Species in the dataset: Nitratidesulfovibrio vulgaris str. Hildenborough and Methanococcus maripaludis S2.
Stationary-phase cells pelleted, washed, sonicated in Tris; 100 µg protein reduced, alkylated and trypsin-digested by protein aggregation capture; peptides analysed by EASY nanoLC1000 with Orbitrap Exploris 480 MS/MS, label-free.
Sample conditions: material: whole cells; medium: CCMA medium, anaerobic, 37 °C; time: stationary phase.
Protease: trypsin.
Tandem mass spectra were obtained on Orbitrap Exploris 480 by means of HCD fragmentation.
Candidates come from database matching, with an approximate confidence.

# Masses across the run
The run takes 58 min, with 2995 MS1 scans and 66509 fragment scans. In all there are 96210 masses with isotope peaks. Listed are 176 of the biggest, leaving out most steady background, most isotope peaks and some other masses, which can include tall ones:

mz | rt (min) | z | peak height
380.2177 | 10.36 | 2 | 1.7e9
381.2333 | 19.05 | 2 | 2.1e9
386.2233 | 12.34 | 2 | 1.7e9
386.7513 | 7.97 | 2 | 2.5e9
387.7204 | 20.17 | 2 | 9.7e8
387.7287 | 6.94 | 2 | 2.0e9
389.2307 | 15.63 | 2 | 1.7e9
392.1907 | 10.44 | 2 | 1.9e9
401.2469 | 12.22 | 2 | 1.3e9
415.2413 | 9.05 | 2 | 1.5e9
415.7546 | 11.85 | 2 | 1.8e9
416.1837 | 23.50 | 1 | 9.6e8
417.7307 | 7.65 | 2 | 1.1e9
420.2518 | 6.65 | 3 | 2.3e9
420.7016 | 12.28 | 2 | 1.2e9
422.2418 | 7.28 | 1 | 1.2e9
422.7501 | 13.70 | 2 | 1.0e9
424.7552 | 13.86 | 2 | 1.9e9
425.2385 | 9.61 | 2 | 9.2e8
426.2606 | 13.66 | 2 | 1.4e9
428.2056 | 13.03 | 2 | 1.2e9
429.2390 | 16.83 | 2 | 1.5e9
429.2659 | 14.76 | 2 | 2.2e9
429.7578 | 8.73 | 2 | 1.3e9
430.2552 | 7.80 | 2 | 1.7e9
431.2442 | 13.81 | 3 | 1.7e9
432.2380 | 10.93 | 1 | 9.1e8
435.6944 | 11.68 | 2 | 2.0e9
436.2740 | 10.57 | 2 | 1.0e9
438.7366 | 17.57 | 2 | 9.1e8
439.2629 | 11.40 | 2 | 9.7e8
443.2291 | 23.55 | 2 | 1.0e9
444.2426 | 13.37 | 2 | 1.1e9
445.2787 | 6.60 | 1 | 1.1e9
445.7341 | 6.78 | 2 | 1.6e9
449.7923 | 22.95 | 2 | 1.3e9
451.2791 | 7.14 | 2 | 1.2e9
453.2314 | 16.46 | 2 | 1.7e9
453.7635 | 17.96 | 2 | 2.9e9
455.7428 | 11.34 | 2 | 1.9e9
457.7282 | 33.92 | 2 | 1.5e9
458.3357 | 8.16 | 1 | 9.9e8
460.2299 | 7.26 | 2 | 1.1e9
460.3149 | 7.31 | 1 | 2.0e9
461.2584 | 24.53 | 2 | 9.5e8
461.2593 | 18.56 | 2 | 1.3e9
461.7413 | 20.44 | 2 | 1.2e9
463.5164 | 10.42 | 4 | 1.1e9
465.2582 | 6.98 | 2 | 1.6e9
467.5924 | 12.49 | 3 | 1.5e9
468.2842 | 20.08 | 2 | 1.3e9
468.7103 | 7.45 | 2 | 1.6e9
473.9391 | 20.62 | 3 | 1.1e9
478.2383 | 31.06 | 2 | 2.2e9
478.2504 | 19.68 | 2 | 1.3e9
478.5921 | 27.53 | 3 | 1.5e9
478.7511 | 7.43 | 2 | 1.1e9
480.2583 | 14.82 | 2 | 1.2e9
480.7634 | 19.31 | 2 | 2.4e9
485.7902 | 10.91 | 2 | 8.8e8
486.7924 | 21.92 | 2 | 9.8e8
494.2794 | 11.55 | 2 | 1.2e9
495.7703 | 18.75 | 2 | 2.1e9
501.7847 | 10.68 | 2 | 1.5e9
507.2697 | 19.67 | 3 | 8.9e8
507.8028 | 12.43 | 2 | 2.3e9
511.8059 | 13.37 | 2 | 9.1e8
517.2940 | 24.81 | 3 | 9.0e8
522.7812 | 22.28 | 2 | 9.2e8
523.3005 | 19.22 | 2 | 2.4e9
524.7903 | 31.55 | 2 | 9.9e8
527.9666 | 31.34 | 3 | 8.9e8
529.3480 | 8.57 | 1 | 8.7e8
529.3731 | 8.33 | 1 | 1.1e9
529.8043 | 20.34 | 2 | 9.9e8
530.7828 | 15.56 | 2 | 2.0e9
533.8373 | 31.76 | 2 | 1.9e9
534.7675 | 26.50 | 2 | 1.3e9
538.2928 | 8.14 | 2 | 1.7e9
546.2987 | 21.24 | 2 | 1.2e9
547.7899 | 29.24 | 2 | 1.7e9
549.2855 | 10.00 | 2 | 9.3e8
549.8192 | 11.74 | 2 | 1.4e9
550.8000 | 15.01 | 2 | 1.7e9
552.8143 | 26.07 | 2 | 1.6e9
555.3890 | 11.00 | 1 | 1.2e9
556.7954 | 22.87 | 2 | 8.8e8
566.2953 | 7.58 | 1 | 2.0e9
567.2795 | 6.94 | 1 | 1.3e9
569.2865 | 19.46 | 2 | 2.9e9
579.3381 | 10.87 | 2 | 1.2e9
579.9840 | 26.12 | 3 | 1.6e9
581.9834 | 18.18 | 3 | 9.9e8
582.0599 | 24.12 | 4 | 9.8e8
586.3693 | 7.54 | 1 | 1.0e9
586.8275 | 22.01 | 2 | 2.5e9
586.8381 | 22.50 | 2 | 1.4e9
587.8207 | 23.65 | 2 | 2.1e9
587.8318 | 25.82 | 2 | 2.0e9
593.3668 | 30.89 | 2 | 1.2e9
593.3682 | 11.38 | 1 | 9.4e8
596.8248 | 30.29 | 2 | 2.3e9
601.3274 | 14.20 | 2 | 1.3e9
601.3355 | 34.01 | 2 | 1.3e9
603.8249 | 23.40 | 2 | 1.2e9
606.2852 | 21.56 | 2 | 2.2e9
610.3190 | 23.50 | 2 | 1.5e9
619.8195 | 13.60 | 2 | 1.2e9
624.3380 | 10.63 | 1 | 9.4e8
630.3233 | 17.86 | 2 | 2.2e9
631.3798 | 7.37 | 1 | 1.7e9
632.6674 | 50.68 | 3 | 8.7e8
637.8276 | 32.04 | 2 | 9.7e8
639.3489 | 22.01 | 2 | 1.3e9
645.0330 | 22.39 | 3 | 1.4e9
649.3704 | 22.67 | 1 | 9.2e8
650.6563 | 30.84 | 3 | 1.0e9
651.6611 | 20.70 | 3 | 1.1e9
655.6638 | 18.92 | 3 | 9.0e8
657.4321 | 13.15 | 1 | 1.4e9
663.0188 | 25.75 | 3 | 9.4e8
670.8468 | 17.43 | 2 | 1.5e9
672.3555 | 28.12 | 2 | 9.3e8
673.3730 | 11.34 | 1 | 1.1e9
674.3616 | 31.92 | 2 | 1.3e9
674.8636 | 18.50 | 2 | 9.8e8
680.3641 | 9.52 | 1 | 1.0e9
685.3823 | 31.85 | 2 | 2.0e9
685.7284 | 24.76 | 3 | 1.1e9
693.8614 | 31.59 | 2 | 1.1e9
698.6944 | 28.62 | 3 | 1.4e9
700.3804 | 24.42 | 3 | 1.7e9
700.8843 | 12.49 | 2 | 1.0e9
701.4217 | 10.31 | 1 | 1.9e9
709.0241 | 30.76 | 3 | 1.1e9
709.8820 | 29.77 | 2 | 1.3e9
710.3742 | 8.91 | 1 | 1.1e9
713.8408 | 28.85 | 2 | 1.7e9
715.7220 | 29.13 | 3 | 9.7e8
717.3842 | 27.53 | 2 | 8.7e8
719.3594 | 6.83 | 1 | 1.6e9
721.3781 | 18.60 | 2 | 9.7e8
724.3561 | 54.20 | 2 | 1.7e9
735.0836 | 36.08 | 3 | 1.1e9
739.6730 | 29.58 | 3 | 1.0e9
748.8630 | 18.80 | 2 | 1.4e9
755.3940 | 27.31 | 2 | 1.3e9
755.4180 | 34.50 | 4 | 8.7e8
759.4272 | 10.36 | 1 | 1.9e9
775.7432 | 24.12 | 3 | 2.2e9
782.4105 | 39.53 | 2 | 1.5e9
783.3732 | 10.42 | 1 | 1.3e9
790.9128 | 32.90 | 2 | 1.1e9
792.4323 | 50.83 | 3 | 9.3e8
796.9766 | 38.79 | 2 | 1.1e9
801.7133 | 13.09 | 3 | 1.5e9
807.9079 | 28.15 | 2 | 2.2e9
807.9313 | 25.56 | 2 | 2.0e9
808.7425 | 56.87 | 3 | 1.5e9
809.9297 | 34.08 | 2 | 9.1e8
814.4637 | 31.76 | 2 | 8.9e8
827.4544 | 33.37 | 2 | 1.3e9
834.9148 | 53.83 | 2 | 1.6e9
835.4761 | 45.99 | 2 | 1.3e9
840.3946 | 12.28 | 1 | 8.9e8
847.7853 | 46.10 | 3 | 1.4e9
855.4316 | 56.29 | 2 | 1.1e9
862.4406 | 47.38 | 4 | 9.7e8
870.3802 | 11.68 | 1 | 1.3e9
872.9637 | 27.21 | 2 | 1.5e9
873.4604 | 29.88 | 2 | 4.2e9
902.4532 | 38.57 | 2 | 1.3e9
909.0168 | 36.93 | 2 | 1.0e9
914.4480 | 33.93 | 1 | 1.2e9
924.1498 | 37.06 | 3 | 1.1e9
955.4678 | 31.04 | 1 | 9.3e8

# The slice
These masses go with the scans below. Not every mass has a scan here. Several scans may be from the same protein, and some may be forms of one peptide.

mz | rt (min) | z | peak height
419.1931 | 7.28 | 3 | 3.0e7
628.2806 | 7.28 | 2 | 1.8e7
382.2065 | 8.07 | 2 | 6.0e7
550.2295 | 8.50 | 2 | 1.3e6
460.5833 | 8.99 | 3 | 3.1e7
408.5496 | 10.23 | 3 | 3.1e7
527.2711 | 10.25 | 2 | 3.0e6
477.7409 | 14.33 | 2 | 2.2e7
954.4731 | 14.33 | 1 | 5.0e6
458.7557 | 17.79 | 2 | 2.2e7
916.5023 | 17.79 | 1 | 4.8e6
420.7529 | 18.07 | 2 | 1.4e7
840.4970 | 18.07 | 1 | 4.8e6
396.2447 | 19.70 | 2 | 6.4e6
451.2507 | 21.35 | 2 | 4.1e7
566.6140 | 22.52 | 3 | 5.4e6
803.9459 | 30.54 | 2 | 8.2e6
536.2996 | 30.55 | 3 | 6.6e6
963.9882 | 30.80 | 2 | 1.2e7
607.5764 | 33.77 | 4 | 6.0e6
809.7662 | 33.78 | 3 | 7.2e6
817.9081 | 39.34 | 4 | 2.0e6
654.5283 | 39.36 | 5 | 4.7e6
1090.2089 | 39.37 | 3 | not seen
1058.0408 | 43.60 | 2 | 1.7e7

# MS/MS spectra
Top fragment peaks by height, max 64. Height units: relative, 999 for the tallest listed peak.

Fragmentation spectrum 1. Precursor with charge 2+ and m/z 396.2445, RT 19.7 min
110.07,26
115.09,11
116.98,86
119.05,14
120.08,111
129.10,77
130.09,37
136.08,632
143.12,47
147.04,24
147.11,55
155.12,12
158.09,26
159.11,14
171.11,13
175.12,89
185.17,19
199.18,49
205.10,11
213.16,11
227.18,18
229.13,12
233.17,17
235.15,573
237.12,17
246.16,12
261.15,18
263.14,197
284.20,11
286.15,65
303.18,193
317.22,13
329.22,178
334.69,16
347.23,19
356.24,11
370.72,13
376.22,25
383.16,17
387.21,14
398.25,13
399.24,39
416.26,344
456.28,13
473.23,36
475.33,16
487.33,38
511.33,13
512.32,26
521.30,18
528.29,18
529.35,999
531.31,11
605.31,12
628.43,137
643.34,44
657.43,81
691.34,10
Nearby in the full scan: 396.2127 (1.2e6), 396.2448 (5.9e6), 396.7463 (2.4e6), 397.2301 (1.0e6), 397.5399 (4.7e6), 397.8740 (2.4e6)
ID: YVIIGAR, confident
Assignments:
136.08: imm. Y
143.12: internal-IG-CO
158.09: y1-NH3+
171.11: internal-IG
175.12: y1+
185.17: internal-VI-CO
199.18: internal-II-CO
213.16: internal-VI
227.18: internal-II
229.13: y2-NH3+
235.15: a2+
246.16: y2+
263.14: b2+
284.20: internal-IIG
286.15: y3-NH3+
303.18: y3+
376.22: b3+
399.24: y4-NH3+
416.26: y4+
512.32: y5-NH3+
529.35: y5+

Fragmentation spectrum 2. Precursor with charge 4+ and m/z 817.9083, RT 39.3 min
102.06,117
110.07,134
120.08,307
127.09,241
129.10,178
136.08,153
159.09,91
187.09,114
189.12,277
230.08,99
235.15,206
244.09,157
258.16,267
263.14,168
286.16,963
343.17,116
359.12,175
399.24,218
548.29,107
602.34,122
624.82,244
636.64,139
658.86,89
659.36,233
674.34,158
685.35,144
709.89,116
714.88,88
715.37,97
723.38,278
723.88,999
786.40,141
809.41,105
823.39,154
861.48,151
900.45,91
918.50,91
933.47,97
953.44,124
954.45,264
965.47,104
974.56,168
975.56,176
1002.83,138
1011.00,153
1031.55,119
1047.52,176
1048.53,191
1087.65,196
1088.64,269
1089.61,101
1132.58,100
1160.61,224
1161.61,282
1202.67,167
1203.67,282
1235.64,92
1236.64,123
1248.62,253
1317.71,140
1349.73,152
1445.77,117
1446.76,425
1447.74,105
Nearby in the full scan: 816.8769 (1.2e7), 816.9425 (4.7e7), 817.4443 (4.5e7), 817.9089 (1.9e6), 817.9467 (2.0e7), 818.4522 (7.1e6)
ID: YVIIGAREDDHDLSAHDIPAFFTHMLER, probable
Assignments:
102.06: imm. E
110.07: imm. H
120.08: imm. F
136.08: imm. Y
235.15: a2+
263.14: b2+
286.16: y2-H2O+
399.24: y3-H2O+
548.29: y4+
624.82: y10++
636.64: b17+++
674.34: b18+++
685.35: y5+
786.40: y6+
933.47: y7+
954.45: b17++
1002.83: y26+++
1011.00: b18++
1132.58: b10+
1248.62: y10+

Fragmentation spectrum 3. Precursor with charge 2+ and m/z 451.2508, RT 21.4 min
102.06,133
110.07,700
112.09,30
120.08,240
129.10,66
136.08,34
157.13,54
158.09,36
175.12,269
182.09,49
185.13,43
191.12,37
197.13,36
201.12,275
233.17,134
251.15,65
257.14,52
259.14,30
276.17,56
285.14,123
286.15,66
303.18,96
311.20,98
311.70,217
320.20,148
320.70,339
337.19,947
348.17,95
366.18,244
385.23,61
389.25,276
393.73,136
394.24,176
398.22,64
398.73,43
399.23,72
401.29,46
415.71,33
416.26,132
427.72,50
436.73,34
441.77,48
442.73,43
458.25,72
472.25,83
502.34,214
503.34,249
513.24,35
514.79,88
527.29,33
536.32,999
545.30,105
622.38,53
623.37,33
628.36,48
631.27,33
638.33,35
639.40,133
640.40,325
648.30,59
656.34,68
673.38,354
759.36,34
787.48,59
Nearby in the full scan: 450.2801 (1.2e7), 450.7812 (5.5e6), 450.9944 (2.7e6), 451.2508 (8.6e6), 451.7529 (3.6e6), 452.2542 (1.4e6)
ID: DLHFITR, confident
Assignments:
110.07: imm. H
112.09: imm. R-NH3
120.08: imm. F
158.09: y1-NH3+
175.12: y1+
201.12: a2+
251.15: internal-LH
257.14: internal-HF-CO
259.14: y2-NH3+
276.17: y2+
285.14: internal-HF
337.19: y5++
348.17: b3-H2O+
366.18: b3+
389.25: y3+
393.73: y6++
442.73: precursor-NH3++
536.32: y4+
673.38: y5+
Looks chimeric with: LFHTLLR/2 at m/z 450.28, with b3+ 398.22, y3+ 401.29, y4+ 502.34, y5+ 639.40

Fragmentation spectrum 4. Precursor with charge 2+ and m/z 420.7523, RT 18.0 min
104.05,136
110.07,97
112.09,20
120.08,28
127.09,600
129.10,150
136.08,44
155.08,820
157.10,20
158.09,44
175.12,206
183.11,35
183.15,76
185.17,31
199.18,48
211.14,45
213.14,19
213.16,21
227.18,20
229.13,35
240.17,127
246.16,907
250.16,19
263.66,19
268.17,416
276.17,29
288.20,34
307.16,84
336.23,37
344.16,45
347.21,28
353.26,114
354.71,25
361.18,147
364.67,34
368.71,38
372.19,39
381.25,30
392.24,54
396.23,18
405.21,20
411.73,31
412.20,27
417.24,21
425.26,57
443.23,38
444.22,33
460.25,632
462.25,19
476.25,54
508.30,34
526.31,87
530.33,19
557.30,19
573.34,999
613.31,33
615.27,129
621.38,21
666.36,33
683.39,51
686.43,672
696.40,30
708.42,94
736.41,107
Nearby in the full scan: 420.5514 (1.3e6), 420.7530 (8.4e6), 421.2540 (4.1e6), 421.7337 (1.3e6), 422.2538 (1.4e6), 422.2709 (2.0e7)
ID: GPLIVDAR, confident
Assignments:
112.09: imm. R-NH3
127.09: a2+
155.08: b2+
158.09: y1-NH3+
175.12: y1+
183.15: internal-PL-CO
185.17: internal-IV-CO
199.18: internal-LI-CO
211.14: internal-PL
213.16: internal-IV
227.18: internal-LI
229.13: y2-NH3+
240.17: a3+
246.16: y2+
250.16: b3-H2O+
268.17: b3+
344.16: y3-NH3+
353.26: a4+
361.18: y3+
381.25: b4+
392.24: y7++
443.23: y4-NH3+
460.25: y4+
573.34: y5+
686.43: y6+

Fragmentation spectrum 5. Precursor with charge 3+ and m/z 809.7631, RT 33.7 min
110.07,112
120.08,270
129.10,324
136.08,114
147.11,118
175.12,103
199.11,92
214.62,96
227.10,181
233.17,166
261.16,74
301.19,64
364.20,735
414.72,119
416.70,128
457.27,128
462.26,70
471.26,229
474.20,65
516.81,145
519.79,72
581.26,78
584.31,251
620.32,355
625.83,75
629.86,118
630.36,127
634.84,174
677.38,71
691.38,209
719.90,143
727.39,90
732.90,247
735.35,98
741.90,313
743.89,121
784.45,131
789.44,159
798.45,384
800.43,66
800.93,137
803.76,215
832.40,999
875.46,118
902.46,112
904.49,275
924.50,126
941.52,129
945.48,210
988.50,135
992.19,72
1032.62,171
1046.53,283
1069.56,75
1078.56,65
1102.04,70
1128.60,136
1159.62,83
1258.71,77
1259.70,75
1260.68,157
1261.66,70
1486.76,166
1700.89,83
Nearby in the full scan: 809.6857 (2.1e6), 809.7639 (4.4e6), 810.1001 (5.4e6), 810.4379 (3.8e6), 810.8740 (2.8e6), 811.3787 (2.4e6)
ID: RRDLADTLPETLTLPDGFGSPR, confident
Assignments:
120.08: imm. F
175.12: y1+
199.11: internal-PE-CO
214.62: b3++
227.10: internal-PE
364.20: b6++
414.72: b7++
416.70: y8++
462.26: b8-H2O++
471.26: b8++
474.20: internal-PDGFG
519.79: b9++
584.31: b10++
620.32: y6+
625.83: b11-H2O++
634.84: b11++
691.38: b12++
727.39: b6+
732.90: b13-H2O++
735.35: y7+
741.90: b13++
743.89: y14++
789.44: b14-H2O++
798.45: b14++
800.43: y15++
803.76: precursor-H2O+++
832.40: y8+
904.49: b16++
924.50: b8-NH3+
941.52: b8+
945.48: y9+
1046.53: y10+
1069.56: b20-H2O++
1078.56: b20++
1159.62: y11+
1260.68: y12+
1486.76: y14+
1700.89: y16+

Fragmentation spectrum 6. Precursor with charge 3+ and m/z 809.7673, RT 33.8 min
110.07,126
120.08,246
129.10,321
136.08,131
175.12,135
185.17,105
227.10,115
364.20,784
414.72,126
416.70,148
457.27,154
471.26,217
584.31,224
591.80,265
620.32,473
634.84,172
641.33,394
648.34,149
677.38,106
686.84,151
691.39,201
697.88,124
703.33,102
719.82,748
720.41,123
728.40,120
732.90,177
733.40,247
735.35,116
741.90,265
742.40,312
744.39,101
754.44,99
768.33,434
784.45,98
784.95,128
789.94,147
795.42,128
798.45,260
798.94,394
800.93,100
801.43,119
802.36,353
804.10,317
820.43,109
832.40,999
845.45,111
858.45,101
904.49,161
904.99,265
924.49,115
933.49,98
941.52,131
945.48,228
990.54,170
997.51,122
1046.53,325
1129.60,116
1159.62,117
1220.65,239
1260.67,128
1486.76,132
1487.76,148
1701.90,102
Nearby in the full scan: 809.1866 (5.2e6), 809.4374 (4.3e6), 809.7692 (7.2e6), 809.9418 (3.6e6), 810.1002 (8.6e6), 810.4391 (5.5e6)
Same precursor as scan 5 and at about the same time. Shared peaks include that scan's y7+, y8+, y8++, y9+, y10+, y11+, y12+ and y14+.
ID: RRDLADTLPETLTLPDGFGSPR, confident
Assignments:
120.08: imm. F
175.12: y1+
227.10: internal-PE
364.20: b6++
414.72: b7++
416.70: y8++
471.26: b8++
584.31: b10++
620.32: y6+
634.84: b11++
686.84: y13-NH3++
691.39: b12++
732.90: b13-H2O++
733.40: b13-H2O++ isotope
735.35: y7+
741.90: b13++
742.40: b13++ isotope
789.94: b14-NH3++
798.45: b14++
798.94: b14++ isotope
804.10: precursor-NH3+++
832.40: y8+
904.49: b16++
904.99: b16++ isotope
924.49: b8-NH3+
941.52: b8+
945.48: y9+
1046.53: y10+
1159.62: y11+
1260.67: y12+
1486.76: y14+
1487.76: y14+ isotope

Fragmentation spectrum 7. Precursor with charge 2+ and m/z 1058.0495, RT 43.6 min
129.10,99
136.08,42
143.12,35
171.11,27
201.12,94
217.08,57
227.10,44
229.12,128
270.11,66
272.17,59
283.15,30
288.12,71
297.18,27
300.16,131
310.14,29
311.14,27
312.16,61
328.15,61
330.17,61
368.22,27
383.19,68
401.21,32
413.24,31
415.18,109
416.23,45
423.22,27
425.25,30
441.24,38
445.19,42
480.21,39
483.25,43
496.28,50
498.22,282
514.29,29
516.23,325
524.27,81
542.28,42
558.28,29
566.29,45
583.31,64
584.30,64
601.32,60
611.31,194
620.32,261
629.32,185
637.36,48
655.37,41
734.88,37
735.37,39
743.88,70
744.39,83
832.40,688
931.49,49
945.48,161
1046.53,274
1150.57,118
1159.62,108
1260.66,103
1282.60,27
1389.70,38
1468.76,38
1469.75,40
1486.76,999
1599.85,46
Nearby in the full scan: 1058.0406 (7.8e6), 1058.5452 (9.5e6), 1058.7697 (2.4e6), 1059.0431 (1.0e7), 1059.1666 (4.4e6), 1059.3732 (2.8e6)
Relative to scan 5, the neutral mass is about 312.18 Da lighter. Recurring here: that scan's y6+, y8+, y9+, y10+, y11+, y12+, y14+ and y14++.
ID: DLADTLPETLTLPDGFGSPR, probable
Assignments:
201.12: a2+
217.08: internal-DT
227.10: internal-PE
229.12: b2+
270.11: internal-PDG
272.17: y2+
288.12: internal-ADT
300.16: b3+
310.14: internal-PET-H2O
312.16: internal-DTL-H2O
328.15: internal-PET
330.17: internal-DTL
383.19: internal-LPDG
401.21: internal-LADT
415.18: b4+
441.24: internal-TLPE
498.22: b5-H2O+
516.23: b5+
542.28: internal-PETLT
601.32: a6+
611.31: b6-H2O+
620.32: y6+
629.32: b6+
655.37: internal-PETLTL
734.88: y14-H2O++
735.37: y14-NH3++
743.88: y14++
744.39: y14++ isotope
832.40: y8+
945.48: y9+
1046.53: y10+
1159.62: y11+
1260.66: y12+
1389.70: y13+
1468.76: y14-H2O+
1469.75: y14-H2O+ isotope
1486.76: y14+
1599.85: y15+

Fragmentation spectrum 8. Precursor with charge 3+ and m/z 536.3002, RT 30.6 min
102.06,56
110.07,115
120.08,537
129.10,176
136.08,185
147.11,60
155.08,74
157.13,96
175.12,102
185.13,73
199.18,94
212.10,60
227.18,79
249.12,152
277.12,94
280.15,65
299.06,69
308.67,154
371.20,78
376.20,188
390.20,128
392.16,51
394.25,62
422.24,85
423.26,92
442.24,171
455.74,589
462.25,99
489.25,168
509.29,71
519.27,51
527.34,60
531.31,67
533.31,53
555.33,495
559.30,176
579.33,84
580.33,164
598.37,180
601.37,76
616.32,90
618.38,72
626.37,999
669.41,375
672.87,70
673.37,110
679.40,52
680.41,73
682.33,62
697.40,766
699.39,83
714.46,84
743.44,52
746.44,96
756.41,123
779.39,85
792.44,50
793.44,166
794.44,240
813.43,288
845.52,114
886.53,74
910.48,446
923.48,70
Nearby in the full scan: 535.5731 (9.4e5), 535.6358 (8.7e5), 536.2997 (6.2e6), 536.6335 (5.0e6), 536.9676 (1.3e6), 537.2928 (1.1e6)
ID: RVDALAAPGGPLHGYL, confident
Assignments:
110.07: imm. H
136.08: imm. Y
155.08: internal-PG
157.13: internal-AL-CO
185.13: internal-AL
212.10: internal-PGG
371.20: b3+
422.24: internal-PGGPL
442.24: b4+
455.74: y9++
489.25: y4+
527.34: a5+
555.33: b5+
559.30: internal-PGGPLH
598.37: a6+
626.37: b6+
669.41: a7+
697.40: b7+
699.39: y6+
756.41: y7+
813.43: y8+
910.48: y9+

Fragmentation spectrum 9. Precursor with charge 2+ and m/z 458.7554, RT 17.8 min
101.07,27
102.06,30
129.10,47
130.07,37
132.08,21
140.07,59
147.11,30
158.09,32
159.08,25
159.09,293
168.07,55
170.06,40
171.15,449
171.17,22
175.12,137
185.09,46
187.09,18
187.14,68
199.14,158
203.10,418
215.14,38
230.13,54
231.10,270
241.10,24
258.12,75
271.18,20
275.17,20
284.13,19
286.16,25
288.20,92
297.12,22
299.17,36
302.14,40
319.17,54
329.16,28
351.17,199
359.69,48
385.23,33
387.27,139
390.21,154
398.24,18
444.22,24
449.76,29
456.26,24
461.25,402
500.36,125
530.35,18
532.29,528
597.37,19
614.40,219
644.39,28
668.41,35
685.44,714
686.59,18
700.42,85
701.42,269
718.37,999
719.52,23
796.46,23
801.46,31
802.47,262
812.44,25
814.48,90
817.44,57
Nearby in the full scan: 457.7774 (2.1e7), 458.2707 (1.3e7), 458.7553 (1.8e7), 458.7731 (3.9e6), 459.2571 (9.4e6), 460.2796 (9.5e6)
ID: VVWAAAGSR, confident
Assignments:
158.09: y1-NH3+
159.09: imm. W
171.15: a2+
175.12: y1+
199.14: b2+
230.13: internal-WA-CO
258.12: internal-WA
286.16: internal-VW
319.17: y3+
329.16: internal-WAA
351.17: y7-NH3++
359.69: y7++
385.23: b3+
390.21: y4+
444.22: y5-NH3+
456.26: b4+
461.25: y5+
532.29: y6+
718.37: y7+
817.44: y8+

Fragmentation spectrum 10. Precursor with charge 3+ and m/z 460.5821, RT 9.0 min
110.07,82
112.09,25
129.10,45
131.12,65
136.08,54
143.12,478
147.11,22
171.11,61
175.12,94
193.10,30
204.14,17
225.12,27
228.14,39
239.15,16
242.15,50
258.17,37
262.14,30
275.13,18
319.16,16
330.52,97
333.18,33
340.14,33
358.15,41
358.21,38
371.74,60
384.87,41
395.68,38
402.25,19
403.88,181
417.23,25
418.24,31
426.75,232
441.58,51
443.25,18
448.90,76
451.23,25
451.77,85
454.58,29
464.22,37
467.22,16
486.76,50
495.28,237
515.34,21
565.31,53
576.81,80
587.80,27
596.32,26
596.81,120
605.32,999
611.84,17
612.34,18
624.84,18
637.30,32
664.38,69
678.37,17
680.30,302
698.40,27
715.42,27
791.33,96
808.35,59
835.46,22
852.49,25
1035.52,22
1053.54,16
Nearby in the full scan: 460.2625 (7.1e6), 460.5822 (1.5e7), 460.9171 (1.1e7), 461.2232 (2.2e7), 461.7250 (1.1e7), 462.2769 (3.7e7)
ID: GIGYHHAEALRR, confident
Assignments:
110.07: imm. H
112.09: imm. R-NH3
136.08: imm. Y
143.12: a2+
171.11: b2+
175.12: y1+
228.14: b3+
258.17: y4++
275.13: internal-HH
358.15: internal-GYH
358.21: y6++
384.87: y9+++
403.88: y10+++
418.24: y7-NH3++
426.75: y7++
441.58: y11+++
454.58: precursor-H2O+++
486.76: y8-NH3++
495.28: y8++
515.34: y4+
576.81: y9++
596.32: y10-H2O++
596.81: y10-NH3++
605.32: y10++
698.40: y6-NH3+
715.42: y6+
835.46: y7-NH3+
852.49: y7+
Looks chimeric with: LQSEMADK/2 at m/z 461.22, with y1+ 147.11, b2+ 242.15, y2+ 262.14, y3+ 333.18, y4+ 464.22, y6+ 680.30, y7+ 808.35

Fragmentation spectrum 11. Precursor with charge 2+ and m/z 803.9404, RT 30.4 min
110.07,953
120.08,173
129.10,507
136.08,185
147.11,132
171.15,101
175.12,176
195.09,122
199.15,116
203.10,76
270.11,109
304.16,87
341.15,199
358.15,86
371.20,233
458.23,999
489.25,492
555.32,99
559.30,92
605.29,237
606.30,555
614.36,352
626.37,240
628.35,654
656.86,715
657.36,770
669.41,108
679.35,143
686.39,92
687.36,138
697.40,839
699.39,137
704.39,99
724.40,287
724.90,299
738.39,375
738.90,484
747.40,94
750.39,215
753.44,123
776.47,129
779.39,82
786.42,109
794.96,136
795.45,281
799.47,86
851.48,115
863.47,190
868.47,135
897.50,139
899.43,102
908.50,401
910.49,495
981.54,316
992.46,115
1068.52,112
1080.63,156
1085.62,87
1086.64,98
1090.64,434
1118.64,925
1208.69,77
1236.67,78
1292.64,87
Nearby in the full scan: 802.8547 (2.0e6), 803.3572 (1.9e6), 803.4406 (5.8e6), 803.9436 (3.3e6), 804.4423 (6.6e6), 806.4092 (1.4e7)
The same neutral mass as scan 8, in a different charge state and at about the same time. Recurring here: scan 8's b3+, b5+, b6+, b7+, y4+, y6+ and y9+.
ID: RVDALAAPGGPLHGYL, confident
Assignments:
110.07: imm. H
136.08: imm. Y
195.09: internal-HG
358.15: internal-HGY
371.20: b3+
489.25: y4+
555.32: b5+
559.30: internal-PGGPLH
626.37: b6+
628.35: b13++
656.86: b14++
657.36: b14++ isotope
697.40: b7+
699.39: y6+
738.39: b15++
738.90: b15++ isotope
851.48: b9+
908.50: b10+
910.49: y9+
1090.64: a12+
1118.64: b12+
1236.67: y13+

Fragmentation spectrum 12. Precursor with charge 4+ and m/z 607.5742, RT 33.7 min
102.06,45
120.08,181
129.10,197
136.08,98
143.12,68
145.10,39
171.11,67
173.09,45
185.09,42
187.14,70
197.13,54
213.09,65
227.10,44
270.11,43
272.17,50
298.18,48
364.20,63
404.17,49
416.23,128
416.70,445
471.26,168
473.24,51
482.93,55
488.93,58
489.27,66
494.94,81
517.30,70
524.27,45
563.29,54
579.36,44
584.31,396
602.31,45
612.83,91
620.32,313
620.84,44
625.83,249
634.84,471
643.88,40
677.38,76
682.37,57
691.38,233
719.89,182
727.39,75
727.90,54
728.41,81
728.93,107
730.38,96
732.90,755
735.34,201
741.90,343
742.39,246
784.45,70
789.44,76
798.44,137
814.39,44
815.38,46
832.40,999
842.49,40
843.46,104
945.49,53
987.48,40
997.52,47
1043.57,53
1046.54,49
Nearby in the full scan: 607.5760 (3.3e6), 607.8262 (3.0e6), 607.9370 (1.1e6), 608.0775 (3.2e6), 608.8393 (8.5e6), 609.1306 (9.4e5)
Same neutral mass as scan 5, in a different charge state and at about the same time. The peaks in common include scan 5's b13++, b14++, y6+, y7+, y8+, y8++, y9+ and y10+.
ID: RRDLADTLPETLTLPDGFGSPR, confident
Assignments:
102.06: imm. E
120.08: imm. F
185.09: internal-SP
213.09: internal-PD
227.10: internal-PE
270.11: internal-PDG
272.17: y2+
364.20: b6++
416.23: y4+
416.70: y8++
471.26: b8++
473.24: y9++
494.94: b13+++
563.29: y5+
584.31: b10++
602.31: y6-H2O+
620.32: y6+
625.83: b11-H2O++
634.84: b11++
682.37: b12-H2O++
691.38: b12++
727.39: b6+
732.90: b13-H2O++
735.34: y7+
741.90: b13++
789.44: b14-H2O++
798.44: b14++
814.39: y8-H2O+
815.38: y8-NH3+
832.40: y8+
945.49: y9+
997.52: b18-H2O++
1046.54: y10+

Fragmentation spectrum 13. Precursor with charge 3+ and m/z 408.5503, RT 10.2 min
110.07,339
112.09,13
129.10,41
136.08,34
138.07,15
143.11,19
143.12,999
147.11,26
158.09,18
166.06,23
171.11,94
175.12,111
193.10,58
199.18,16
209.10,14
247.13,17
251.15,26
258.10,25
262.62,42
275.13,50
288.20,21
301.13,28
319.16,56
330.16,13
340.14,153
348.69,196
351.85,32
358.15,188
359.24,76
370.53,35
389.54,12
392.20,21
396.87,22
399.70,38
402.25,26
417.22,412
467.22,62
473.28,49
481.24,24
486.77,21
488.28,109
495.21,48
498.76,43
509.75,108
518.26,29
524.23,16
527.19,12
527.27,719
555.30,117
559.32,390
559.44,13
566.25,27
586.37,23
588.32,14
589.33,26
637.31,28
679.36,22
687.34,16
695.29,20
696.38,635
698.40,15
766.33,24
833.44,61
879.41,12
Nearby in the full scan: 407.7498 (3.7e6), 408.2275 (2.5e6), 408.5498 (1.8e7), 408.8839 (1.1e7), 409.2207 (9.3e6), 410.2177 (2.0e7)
Relative to scan 10, the neutral mass is about 156.10 Da lighter. Recurring here: that scan's b2+ and y1+. Moved by the same mass, divided by the ion's charge: that scan's y4+ to 359.24 (y3+ here), y6+ to 559.32 (y5+ here), y7+ to 696.38 (y6+ here), y7++ to 348.69 (y6++ here), y8++ to 417.22 (y7++ here).
ID: GIGYHHAEALR, confident
Assignments:
110.07: imm. H
112.09: imm. R-NH3
136.08: imm. Y
143.12: a2+
158.09: y1-NH3+
171.11: b2+
175.12: y1+
209.10: internal-HA
247.13: internal-HH-CO
275.13: internal-HH
288.20: y2+
301.13: internal-YH
348.69: y6++
351.85: y9+++
358.15: internal-GYH
359.24: y3+
389.54: y10+++
417.22: y7++
488.28: y4+
495.21: internal-GYHH
498.76: y8++
518.26: y9-H2O++
527.27: y9++
559.32: y5+
679.36: y6-NH3+
696.38: y6+
833.44: y7+

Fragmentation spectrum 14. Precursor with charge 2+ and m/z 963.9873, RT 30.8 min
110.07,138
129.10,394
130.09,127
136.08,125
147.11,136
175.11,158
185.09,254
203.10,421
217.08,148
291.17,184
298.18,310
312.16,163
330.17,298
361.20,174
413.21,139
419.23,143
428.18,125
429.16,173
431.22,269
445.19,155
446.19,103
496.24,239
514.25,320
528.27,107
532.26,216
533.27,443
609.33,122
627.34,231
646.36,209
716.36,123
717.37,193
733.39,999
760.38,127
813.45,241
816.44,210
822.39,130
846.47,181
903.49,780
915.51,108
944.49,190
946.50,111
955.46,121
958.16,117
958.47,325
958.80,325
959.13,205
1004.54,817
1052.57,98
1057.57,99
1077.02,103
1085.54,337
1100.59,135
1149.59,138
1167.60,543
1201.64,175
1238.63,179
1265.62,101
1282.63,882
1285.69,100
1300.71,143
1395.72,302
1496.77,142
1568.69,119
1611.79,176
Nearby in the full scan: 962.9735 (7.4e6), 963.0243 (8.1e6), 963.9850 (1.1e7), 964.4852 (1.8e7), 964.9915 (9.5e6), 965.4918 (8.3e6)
ID: TTIDTLDYTGISLNQGSK, confident
Assignments:
129.10: y1-H2O+
130.09: y1-NH3+
136.08: imm. Y
147.11: y1+
185.09: b2-H2O+
203.10: b2+
217.08: internal-DT
291.17: y3+
298.18: b3-H2O+
312.16: internal-TID-H2O
330.17: internal-TID
413.21: b4-H2O+
419.23: y4+
431.22: b4+
445.19: internal-DTLD
514.25: b5-H2O+
532.26: b5+
533.27: y5+
627.34: b6-H2O+
646.36: y6+
716.36: y7-NH3+
733.39: y7+
760.38: b7+
846.47: y8+
903.49: y9+
1004.54: y10+
1149.59: y11-H2O+
1167.60: y11+
1282.63: y12+
1395.72: y13+
1496.77: y14+
1611.79: y15+
Looks chimeric with: QTTDFKPSEYLDNIGEHVVGHNYVK/3 at m/z 964.14, with b4+ 446.19, y6+ 717.37, y7+ 816.44, y8+ 915.51, y9+ 1052.57, y11+ 1238.63

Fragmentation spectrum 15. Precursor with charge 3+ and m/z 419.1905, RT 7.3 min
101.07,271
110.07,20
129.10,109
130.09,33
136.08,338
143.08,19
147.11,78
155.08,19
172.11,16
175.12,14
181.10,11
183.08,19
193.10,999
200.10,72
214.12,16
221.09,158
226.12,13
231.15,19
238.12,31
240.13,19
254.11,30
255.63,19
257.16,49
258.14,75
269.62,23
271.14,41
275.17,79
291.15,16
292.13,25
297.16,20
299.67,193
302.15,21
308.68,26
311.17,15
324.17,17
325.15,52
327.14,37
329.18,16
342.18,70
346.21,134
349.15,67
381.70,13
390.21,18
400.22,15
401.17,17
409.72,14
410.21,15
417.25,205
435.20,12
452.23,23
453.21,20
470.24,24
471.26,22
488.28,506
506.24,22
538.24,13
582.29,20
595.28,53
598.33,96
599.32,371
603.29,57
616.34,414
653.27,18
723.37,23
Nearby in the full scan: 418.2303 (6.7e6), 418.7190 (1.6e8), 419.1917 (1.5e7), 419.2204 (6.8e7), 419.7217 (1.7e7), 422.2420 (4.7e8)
ID: RDEHDPAMER, probable
Assignments:
110.07: imm. H
175.12: y1+
269.62: b4++
302.15: y5++
327.14: b5++
435.20: y3+
506.24: y4+
538.24: b4+
603.29: y5+
653.27: b5+

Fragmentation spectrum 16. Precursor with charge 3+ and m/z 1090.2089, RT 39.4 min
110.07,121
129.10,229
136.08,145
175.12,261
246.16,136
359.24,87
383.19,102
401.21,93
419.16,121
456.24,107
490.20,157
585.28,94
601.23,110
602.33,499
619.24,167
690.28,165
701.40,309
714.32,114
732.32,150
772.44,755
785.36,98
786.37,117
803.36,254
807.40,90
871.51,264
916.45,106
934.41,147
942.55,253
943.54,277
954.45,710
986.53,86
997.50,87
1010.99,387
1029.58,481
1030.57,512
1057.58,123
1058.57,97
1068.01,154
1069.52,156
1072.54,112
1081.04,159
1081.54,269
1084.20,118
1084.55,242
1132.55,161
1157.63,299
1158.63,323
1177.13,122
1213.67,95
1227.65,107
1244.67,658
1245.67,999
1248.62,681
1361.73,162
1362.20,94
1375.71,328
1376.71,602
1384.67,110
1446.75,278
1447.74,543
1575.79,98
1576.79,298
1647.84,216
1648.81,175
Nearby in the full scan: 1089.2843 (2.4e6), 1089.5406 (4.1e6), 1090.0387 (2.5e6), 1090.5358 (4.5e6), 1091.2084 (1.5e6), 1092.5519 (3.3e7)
The same neutral mass as scan 2, at another charge and at about the same time. The peaks in common include that scan's b17++, b18++ and y10+.
ID: YVIIGAREDDHDLSAHDIPAFFTHMLER, possible
Assignments:
110.07: imm. H
136.08: imm. Y
175.12: y1+
807.40: y13++
916.45: y7-NH3+
954.45: b17++
1010.99: b18++
1084.20: precursor-H2O+++
1132.55: b10+
1248.62: y10+
1384.67: b12+

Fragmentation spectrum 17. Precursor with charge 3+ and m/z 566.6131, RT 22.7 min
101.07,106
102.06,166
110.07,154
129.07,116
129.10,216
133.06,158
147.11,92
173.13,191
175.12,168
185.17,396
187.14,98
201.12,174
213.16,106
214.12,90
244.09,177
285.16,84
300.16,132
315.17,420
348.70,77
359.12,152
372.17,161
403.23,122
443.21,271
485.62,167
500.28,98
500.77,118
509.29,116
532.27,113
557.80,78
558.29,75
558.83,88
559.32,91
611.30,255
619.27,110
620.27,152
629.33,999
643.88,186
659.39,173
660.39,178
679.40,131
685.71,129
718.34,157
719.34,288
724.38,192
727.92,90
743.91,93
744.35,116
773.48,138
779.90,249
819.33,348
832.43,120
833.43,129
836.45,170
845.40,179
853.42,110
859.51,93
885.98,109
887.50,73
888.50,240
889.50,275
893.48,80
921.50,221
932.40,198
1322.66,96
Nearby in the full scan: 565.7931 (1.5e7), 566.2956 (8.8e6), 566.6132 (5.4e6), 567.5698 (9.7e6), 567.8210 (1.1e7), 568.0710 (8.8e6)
ID: SFHAPALETDPEVER, confident
Assignments:
102.06: imm. E
110.07: imm. H
175.12: y1+
315.17: y5++
372.17: b3+
403.23: y3+
443.21: b4+
611.30: b6+
629.33: y5+
724.38: b7+
744.35: y6+
845.40: y7+
853.42: b8+

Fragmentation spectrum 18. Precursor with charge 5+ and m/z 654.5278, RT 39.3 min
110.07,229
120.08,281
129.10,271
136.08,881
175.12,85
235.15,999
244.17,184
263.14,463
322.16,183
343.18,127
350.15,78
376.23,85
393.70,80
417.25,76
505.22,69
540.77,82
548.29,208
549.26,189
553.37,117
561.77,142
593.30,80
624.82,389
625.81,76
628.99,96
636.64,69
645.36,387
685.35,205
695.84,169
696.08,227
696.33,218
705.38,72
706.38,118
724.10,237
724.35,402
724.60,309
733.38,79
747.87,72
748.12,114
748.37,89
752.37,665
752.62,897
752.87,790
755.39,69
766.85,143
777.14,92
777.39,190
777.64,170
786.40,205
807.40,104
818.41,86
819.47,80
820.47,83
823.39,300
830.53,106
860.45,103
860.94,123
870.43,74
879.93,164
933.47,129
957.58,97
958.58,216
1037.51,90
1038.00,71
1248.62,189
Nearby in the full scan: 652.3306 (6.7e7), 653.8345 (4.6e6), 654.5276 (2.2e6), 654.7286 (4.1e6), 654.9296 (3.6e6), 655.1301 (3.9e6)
The same neutral mass as scan 2, in a different charge state and at about the same time. The peaks in common include that scan's b2+, b17+++, y4+, y5+, y6+, y7+, y10+ and y10++.
ID: YVIIGAREDDHDLSAHDIPAFFTHMLER, probable
Assignments:
110.07: imm. H
120.08: imm. F
136.08: imm. Y
175.12: y1+
235.15: a2+
263.14: b2+
343.18: y5++
376.23: b3+
393.70: y6++
417.25: y3+
540.77: y8++
548.29: y4+
624.82: y10++
628.99: y16+++
636.64: b17+++
685.35: y5+
786.40: y6+
807.40: y13++
933.47: y7+
1248.62: y10+

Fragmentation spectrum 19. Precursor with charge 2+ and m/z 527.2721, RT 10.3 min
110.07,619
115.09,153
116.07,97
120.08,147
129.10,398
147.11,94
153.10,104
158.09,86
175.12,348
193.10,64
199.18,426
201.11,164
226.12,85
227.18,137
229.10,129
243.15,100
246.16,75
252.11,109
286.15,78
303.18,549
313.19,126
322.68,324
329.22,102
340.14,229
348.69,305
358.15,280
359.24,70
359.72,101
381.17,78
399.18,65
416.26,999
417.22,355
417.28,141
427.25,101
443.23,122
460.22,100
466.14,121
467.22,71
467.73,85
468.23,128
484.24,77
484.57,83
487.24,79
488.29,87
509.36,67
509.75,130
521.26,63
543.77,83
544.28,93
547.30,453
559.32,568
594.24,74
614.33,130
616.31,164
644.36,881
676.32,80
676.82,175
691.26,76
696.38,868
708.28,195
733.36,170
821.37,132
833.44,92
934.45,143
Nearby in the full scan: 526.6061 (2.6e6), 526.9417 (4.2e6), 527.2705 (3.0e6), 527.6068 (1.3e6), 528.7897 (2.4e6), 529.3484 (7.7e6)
Compared with scan 13, the neutral mass is about 170.10 Da lighter. The two peak together, so the shorter may have broken off the longer in the ion source. The peaks in common include that scan's y1+, y3+, y5+, y6+, y6++, y7+ and y7++.
ID: GYHHAEALR, confident
Assignments:
110.07: imm. H
158.09: y1-NH3+
175.12: y1+
193.10: a2+
340.14: b3-H2O+
348.69: y6++
358.15: b3+
359.24: y3+
417.22: y7++
559.32: y5+
696.38: y6+
833.44: y7+

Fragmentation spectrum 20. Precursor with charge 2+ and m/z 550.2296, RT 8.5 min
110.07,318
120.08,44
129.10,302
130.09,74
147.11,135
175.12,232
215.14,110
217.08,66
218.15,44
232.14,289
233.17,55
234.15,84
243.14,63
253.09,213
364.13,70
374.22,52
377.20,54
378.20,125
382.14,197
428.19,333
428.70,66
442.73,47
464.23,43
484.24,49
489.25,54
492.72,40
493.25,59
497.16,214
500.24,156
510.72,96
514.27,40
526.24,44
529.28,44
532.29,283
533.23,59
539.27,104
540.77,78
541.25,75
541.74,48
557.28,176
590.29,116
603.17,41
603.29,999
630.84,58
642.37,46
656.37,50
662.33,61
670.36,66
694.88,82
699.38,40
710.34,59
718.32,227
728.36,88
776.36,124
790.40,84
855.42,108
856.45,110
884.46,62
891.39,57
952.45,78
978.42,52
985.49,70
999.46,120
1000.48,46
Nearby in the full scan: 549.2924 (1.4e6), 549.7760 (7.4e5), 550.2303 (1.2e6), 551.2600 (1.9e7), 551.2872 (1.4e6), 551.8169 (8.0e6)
Against scan 15, the neutral mass is about 156.11 Da lighter. Shared peaks include that scan's y1+ and y5+. Shifted by that mass: that scan's b4+ to 382.14 (b3+ here), b5+ to 497.16 (b4+ here).
ID: DEHDPAMER, confident
Assignments:
110.07: imm. H
175.12: y1+
217.08: a2+
364.13: b3-H2O+
382.14: b3+
428.19: y7++
492.72: y8++
497.16: b4+
603.29: y5+
718.32: y6+

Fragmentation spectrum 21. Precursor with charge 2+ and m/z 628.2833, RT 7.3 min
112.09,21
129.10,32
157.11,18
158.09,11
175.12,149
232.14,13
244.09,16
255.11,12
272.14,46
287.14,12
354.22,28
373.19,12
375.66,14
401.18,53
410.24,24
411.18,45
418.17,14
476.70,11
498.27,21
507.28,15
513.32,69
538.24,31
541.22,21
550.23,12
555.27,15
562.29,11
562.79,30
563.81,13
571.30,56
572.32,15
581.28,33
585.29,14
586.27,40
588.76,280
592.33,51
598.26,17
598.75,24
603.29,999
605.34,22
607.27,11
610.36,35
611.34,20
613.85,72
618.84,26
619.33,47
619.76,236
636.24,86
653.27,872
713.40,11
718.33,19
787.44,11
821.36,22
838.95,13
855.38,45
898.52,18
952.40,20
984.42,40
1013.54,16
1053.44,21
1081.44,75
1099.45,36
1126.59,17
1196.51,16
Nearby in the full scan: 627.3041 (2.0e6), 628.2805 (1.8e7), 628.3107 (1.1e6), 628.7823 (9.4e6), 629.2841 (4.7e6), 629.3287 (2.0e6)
The same neutral mass as scan 15, in a different charge state and at about the same time. Shared peaks include that scan's b4+, b5+, y1+ and y5+.
ID: RDEHDPAMER, confident
Assignments:
112.09: imm. R-NH3
157.11: y1-H2O+
158.09: y1-NH3+
175.12: y1+
255.11: b2-NH3+
272.14: b2+
287.14: y2-NH3+
373.19: a3+
375.66: b6++
401.18: b3+
411.18: b7++
418.17: y3-NH3+
476.70: b8++
538.24: b4+
541.22: b9++
550.23: y9++
585.29: y5-H2O+
586.27: y5-NH3+
603.29: y5+
636.24: b5-NH3+
653.27: b5+
718.33: y6+
821.36: b7+
855.38: y7+
952.40: b8+
984.42: y8+
1053.44: a9+
1081.44: b9+
1099.45: y9+

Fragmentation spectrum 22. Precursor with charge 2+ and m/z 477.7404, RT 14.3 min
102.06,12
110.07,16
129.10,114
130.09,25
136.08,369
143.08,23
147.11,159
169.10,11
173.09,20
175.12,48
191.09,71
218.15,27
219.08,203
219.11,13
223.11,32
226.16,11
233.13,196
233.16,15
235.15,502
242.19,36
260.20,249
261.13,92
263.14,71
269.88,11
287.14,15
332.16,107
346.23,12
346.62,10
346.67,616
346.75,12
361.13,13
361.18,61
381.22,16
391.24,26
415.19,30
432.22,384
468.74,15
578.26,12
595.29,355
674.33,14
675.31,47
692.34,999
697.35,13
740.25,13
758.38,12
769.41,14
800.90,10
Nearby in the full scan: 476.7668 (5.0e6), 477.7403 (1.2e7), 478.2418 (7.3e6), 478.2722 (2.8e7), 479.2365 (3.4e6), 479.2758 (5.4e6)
ID: YVPYAGER, confident
Assignments:
102.06: imm. E
136.08: imm. Y
175.12: y1+
233.13: internal-PY-CO
235.15: a2+
261.13: internal-PY
263.14: b2+
332.16: internal-PYA
346.67: y6++
361.18: y3+
415.19: y4-NH3+
432.22: y4+
578.26: y5-NH3+
595.29: y5+
674.33: y6-H2O+
675.31: y6-NH3+
692.34: y6+

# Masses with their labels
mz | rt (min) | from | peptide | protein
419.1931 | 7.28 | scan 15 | RDEHDPAMER | 3-octaprenyl-4-hydroxybenzoate carboxy-lyase family protein (Q729N0)
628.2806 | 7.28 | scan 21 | RDEHDPAMER | 3-octaprenyl-4-hydroxybenzoate carboxy-lyase family protein (Q729N0)
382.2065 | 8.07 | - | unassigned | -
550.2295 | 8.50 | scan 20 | DEHDPAMER | 3-octaprenyl-4-hydroxybenzoate carboxy-lyase family protein (Q729N0)
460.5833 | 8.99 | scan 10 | GIGYHHAEALRR | 3-octaprenyl-4-hydroxybenzoate carboxy-lyase family protein (Q729N0)
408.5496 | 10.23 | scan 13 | GIGYHHAEALR | 3-octaprenyl-4-hydroxybenzoate carboxy-lyase family protein (Q729N0)
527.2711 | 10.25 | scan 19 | GYHHAEALR | 3-octaprenyl-4-hydroxybenzoate carboxy-lyase family protein (Q729N0)
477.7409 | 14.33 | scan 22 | YVPYAGER | 3-octaprenyl-4-hydroxybenzoate carboxy-lyase family protein (Q729N0)
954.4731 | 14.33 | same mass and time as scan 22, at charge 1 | YVPYAGER | 3-octaprenyl-4-hydroxybenzoate carboxy-lyase family protein (Q729N0)
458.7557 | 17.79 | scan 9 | VVWAAAGSR | 3-octaprenyl-4-hydroxybenzoate carboxy-lyase family protein (Q729N0)
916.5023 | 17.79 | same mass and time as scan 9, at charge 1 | VVWAAAGSR | 3-octaprenyl-4-hydroxybenzoate carboxy-lyase family protein (Q729N0)
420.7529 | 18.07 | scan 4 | GPLIVDAR | 3-octaprenyl-4-hydroxybenzoate carboxy-lyase family protein (Q729N0)
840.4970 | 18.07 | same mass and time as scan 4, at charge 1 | GPLIVDAR | 3-octaprenyl-4-hydroxybenzoate carboxy-lyase family protein (Q729N0)
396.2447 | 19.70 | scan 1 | YVIIGAR | 3-octaprenyl-4-hydroxybenzoate carboxy-lyase family protein (Q729N0)
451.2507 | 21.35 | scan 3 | DLHFITR | 3-octaprenyl-4-hydroxybenzoate carboxy-lyase family protein (Q729N0)
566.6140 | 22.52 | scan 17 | SFHAPALETDPEVER | 3-octaprenyl-4-hydroxybenzoate carboxy-lyase family protein (Q729N0)
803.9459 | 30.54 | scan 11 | RVDALAAPGGPLHGYL | 3-octaprenyl-4-hydroxybenzoate carboxy-lyase family protein (Q729N0)
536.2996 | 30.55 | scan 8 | RVDALAAPGGPLHGYL | 3-octaprenyl-4-hydroxybenzoate carboxy-lyase family protein (Q729N0)
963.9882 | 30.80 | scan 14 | TTIDTLDYTGISLNQGSK | 3-octaprenyl-4-hydroxybenzoate carboxy-lyase family protein (Q729N0)
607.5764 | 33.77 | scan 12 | RRDLADTLPETLTLPDGFGSPR | 3-octaprenyl-4-hydroxybenzoate carboxy-lyase family protein (Q729N0)
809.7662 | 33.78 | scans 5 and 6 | RRDLADTLPETLTLPDGFGSPR | 3-octaprenyl-4-hydroxybenzoate carboxy-lyase family protein (Q729N0)
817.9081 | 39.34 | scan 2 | YVIIGAREDDHDLSAHDIPAFFTHMLER | 3-octaprenyl-4-hydroxybenzoate carboxy-lyase family protein (Q729N0)
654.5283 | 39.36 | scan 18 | YVIIGAREDDHDLSAHDIPAFFTHMLER | 3-octaprenyl-4-hydroxybenzoate carboxy-lyase family protein (Q729N0)
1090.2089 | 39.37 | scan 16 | YVIIGAREDDHDLSAHDIPAFFTHMLER (uncertain) | 3-octaprenyl-4-hydroxybenzoate carboxy-lyase family protein (Q729N0), if the peptide is right
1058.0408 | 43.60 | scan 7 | DLADTLPETLTLPDGFGSPR | 3-octaprenyl-4-hydroxybenzoate carboxy-lyase family protein (Q729N0)

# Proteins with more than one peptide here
- Scans 1, 2, 3, 4, 5, 6, 7, 8, 9, 10, 11, 12, 13, 14, 15, 17, 18, 19, 20, 21 and 22: 16 peptides of 3-octaprenyl-4-hydroxybenzoate carboxy-lyase family protein (DVU_2320, Q729N0, Nitratidesulfovibrio vulgaris). These scans cover residues 192-203, 364-371, 394-421, 427-482, 500-509, 572-579 and 582-612 of its 612 residues. Scan 16 may belong here too.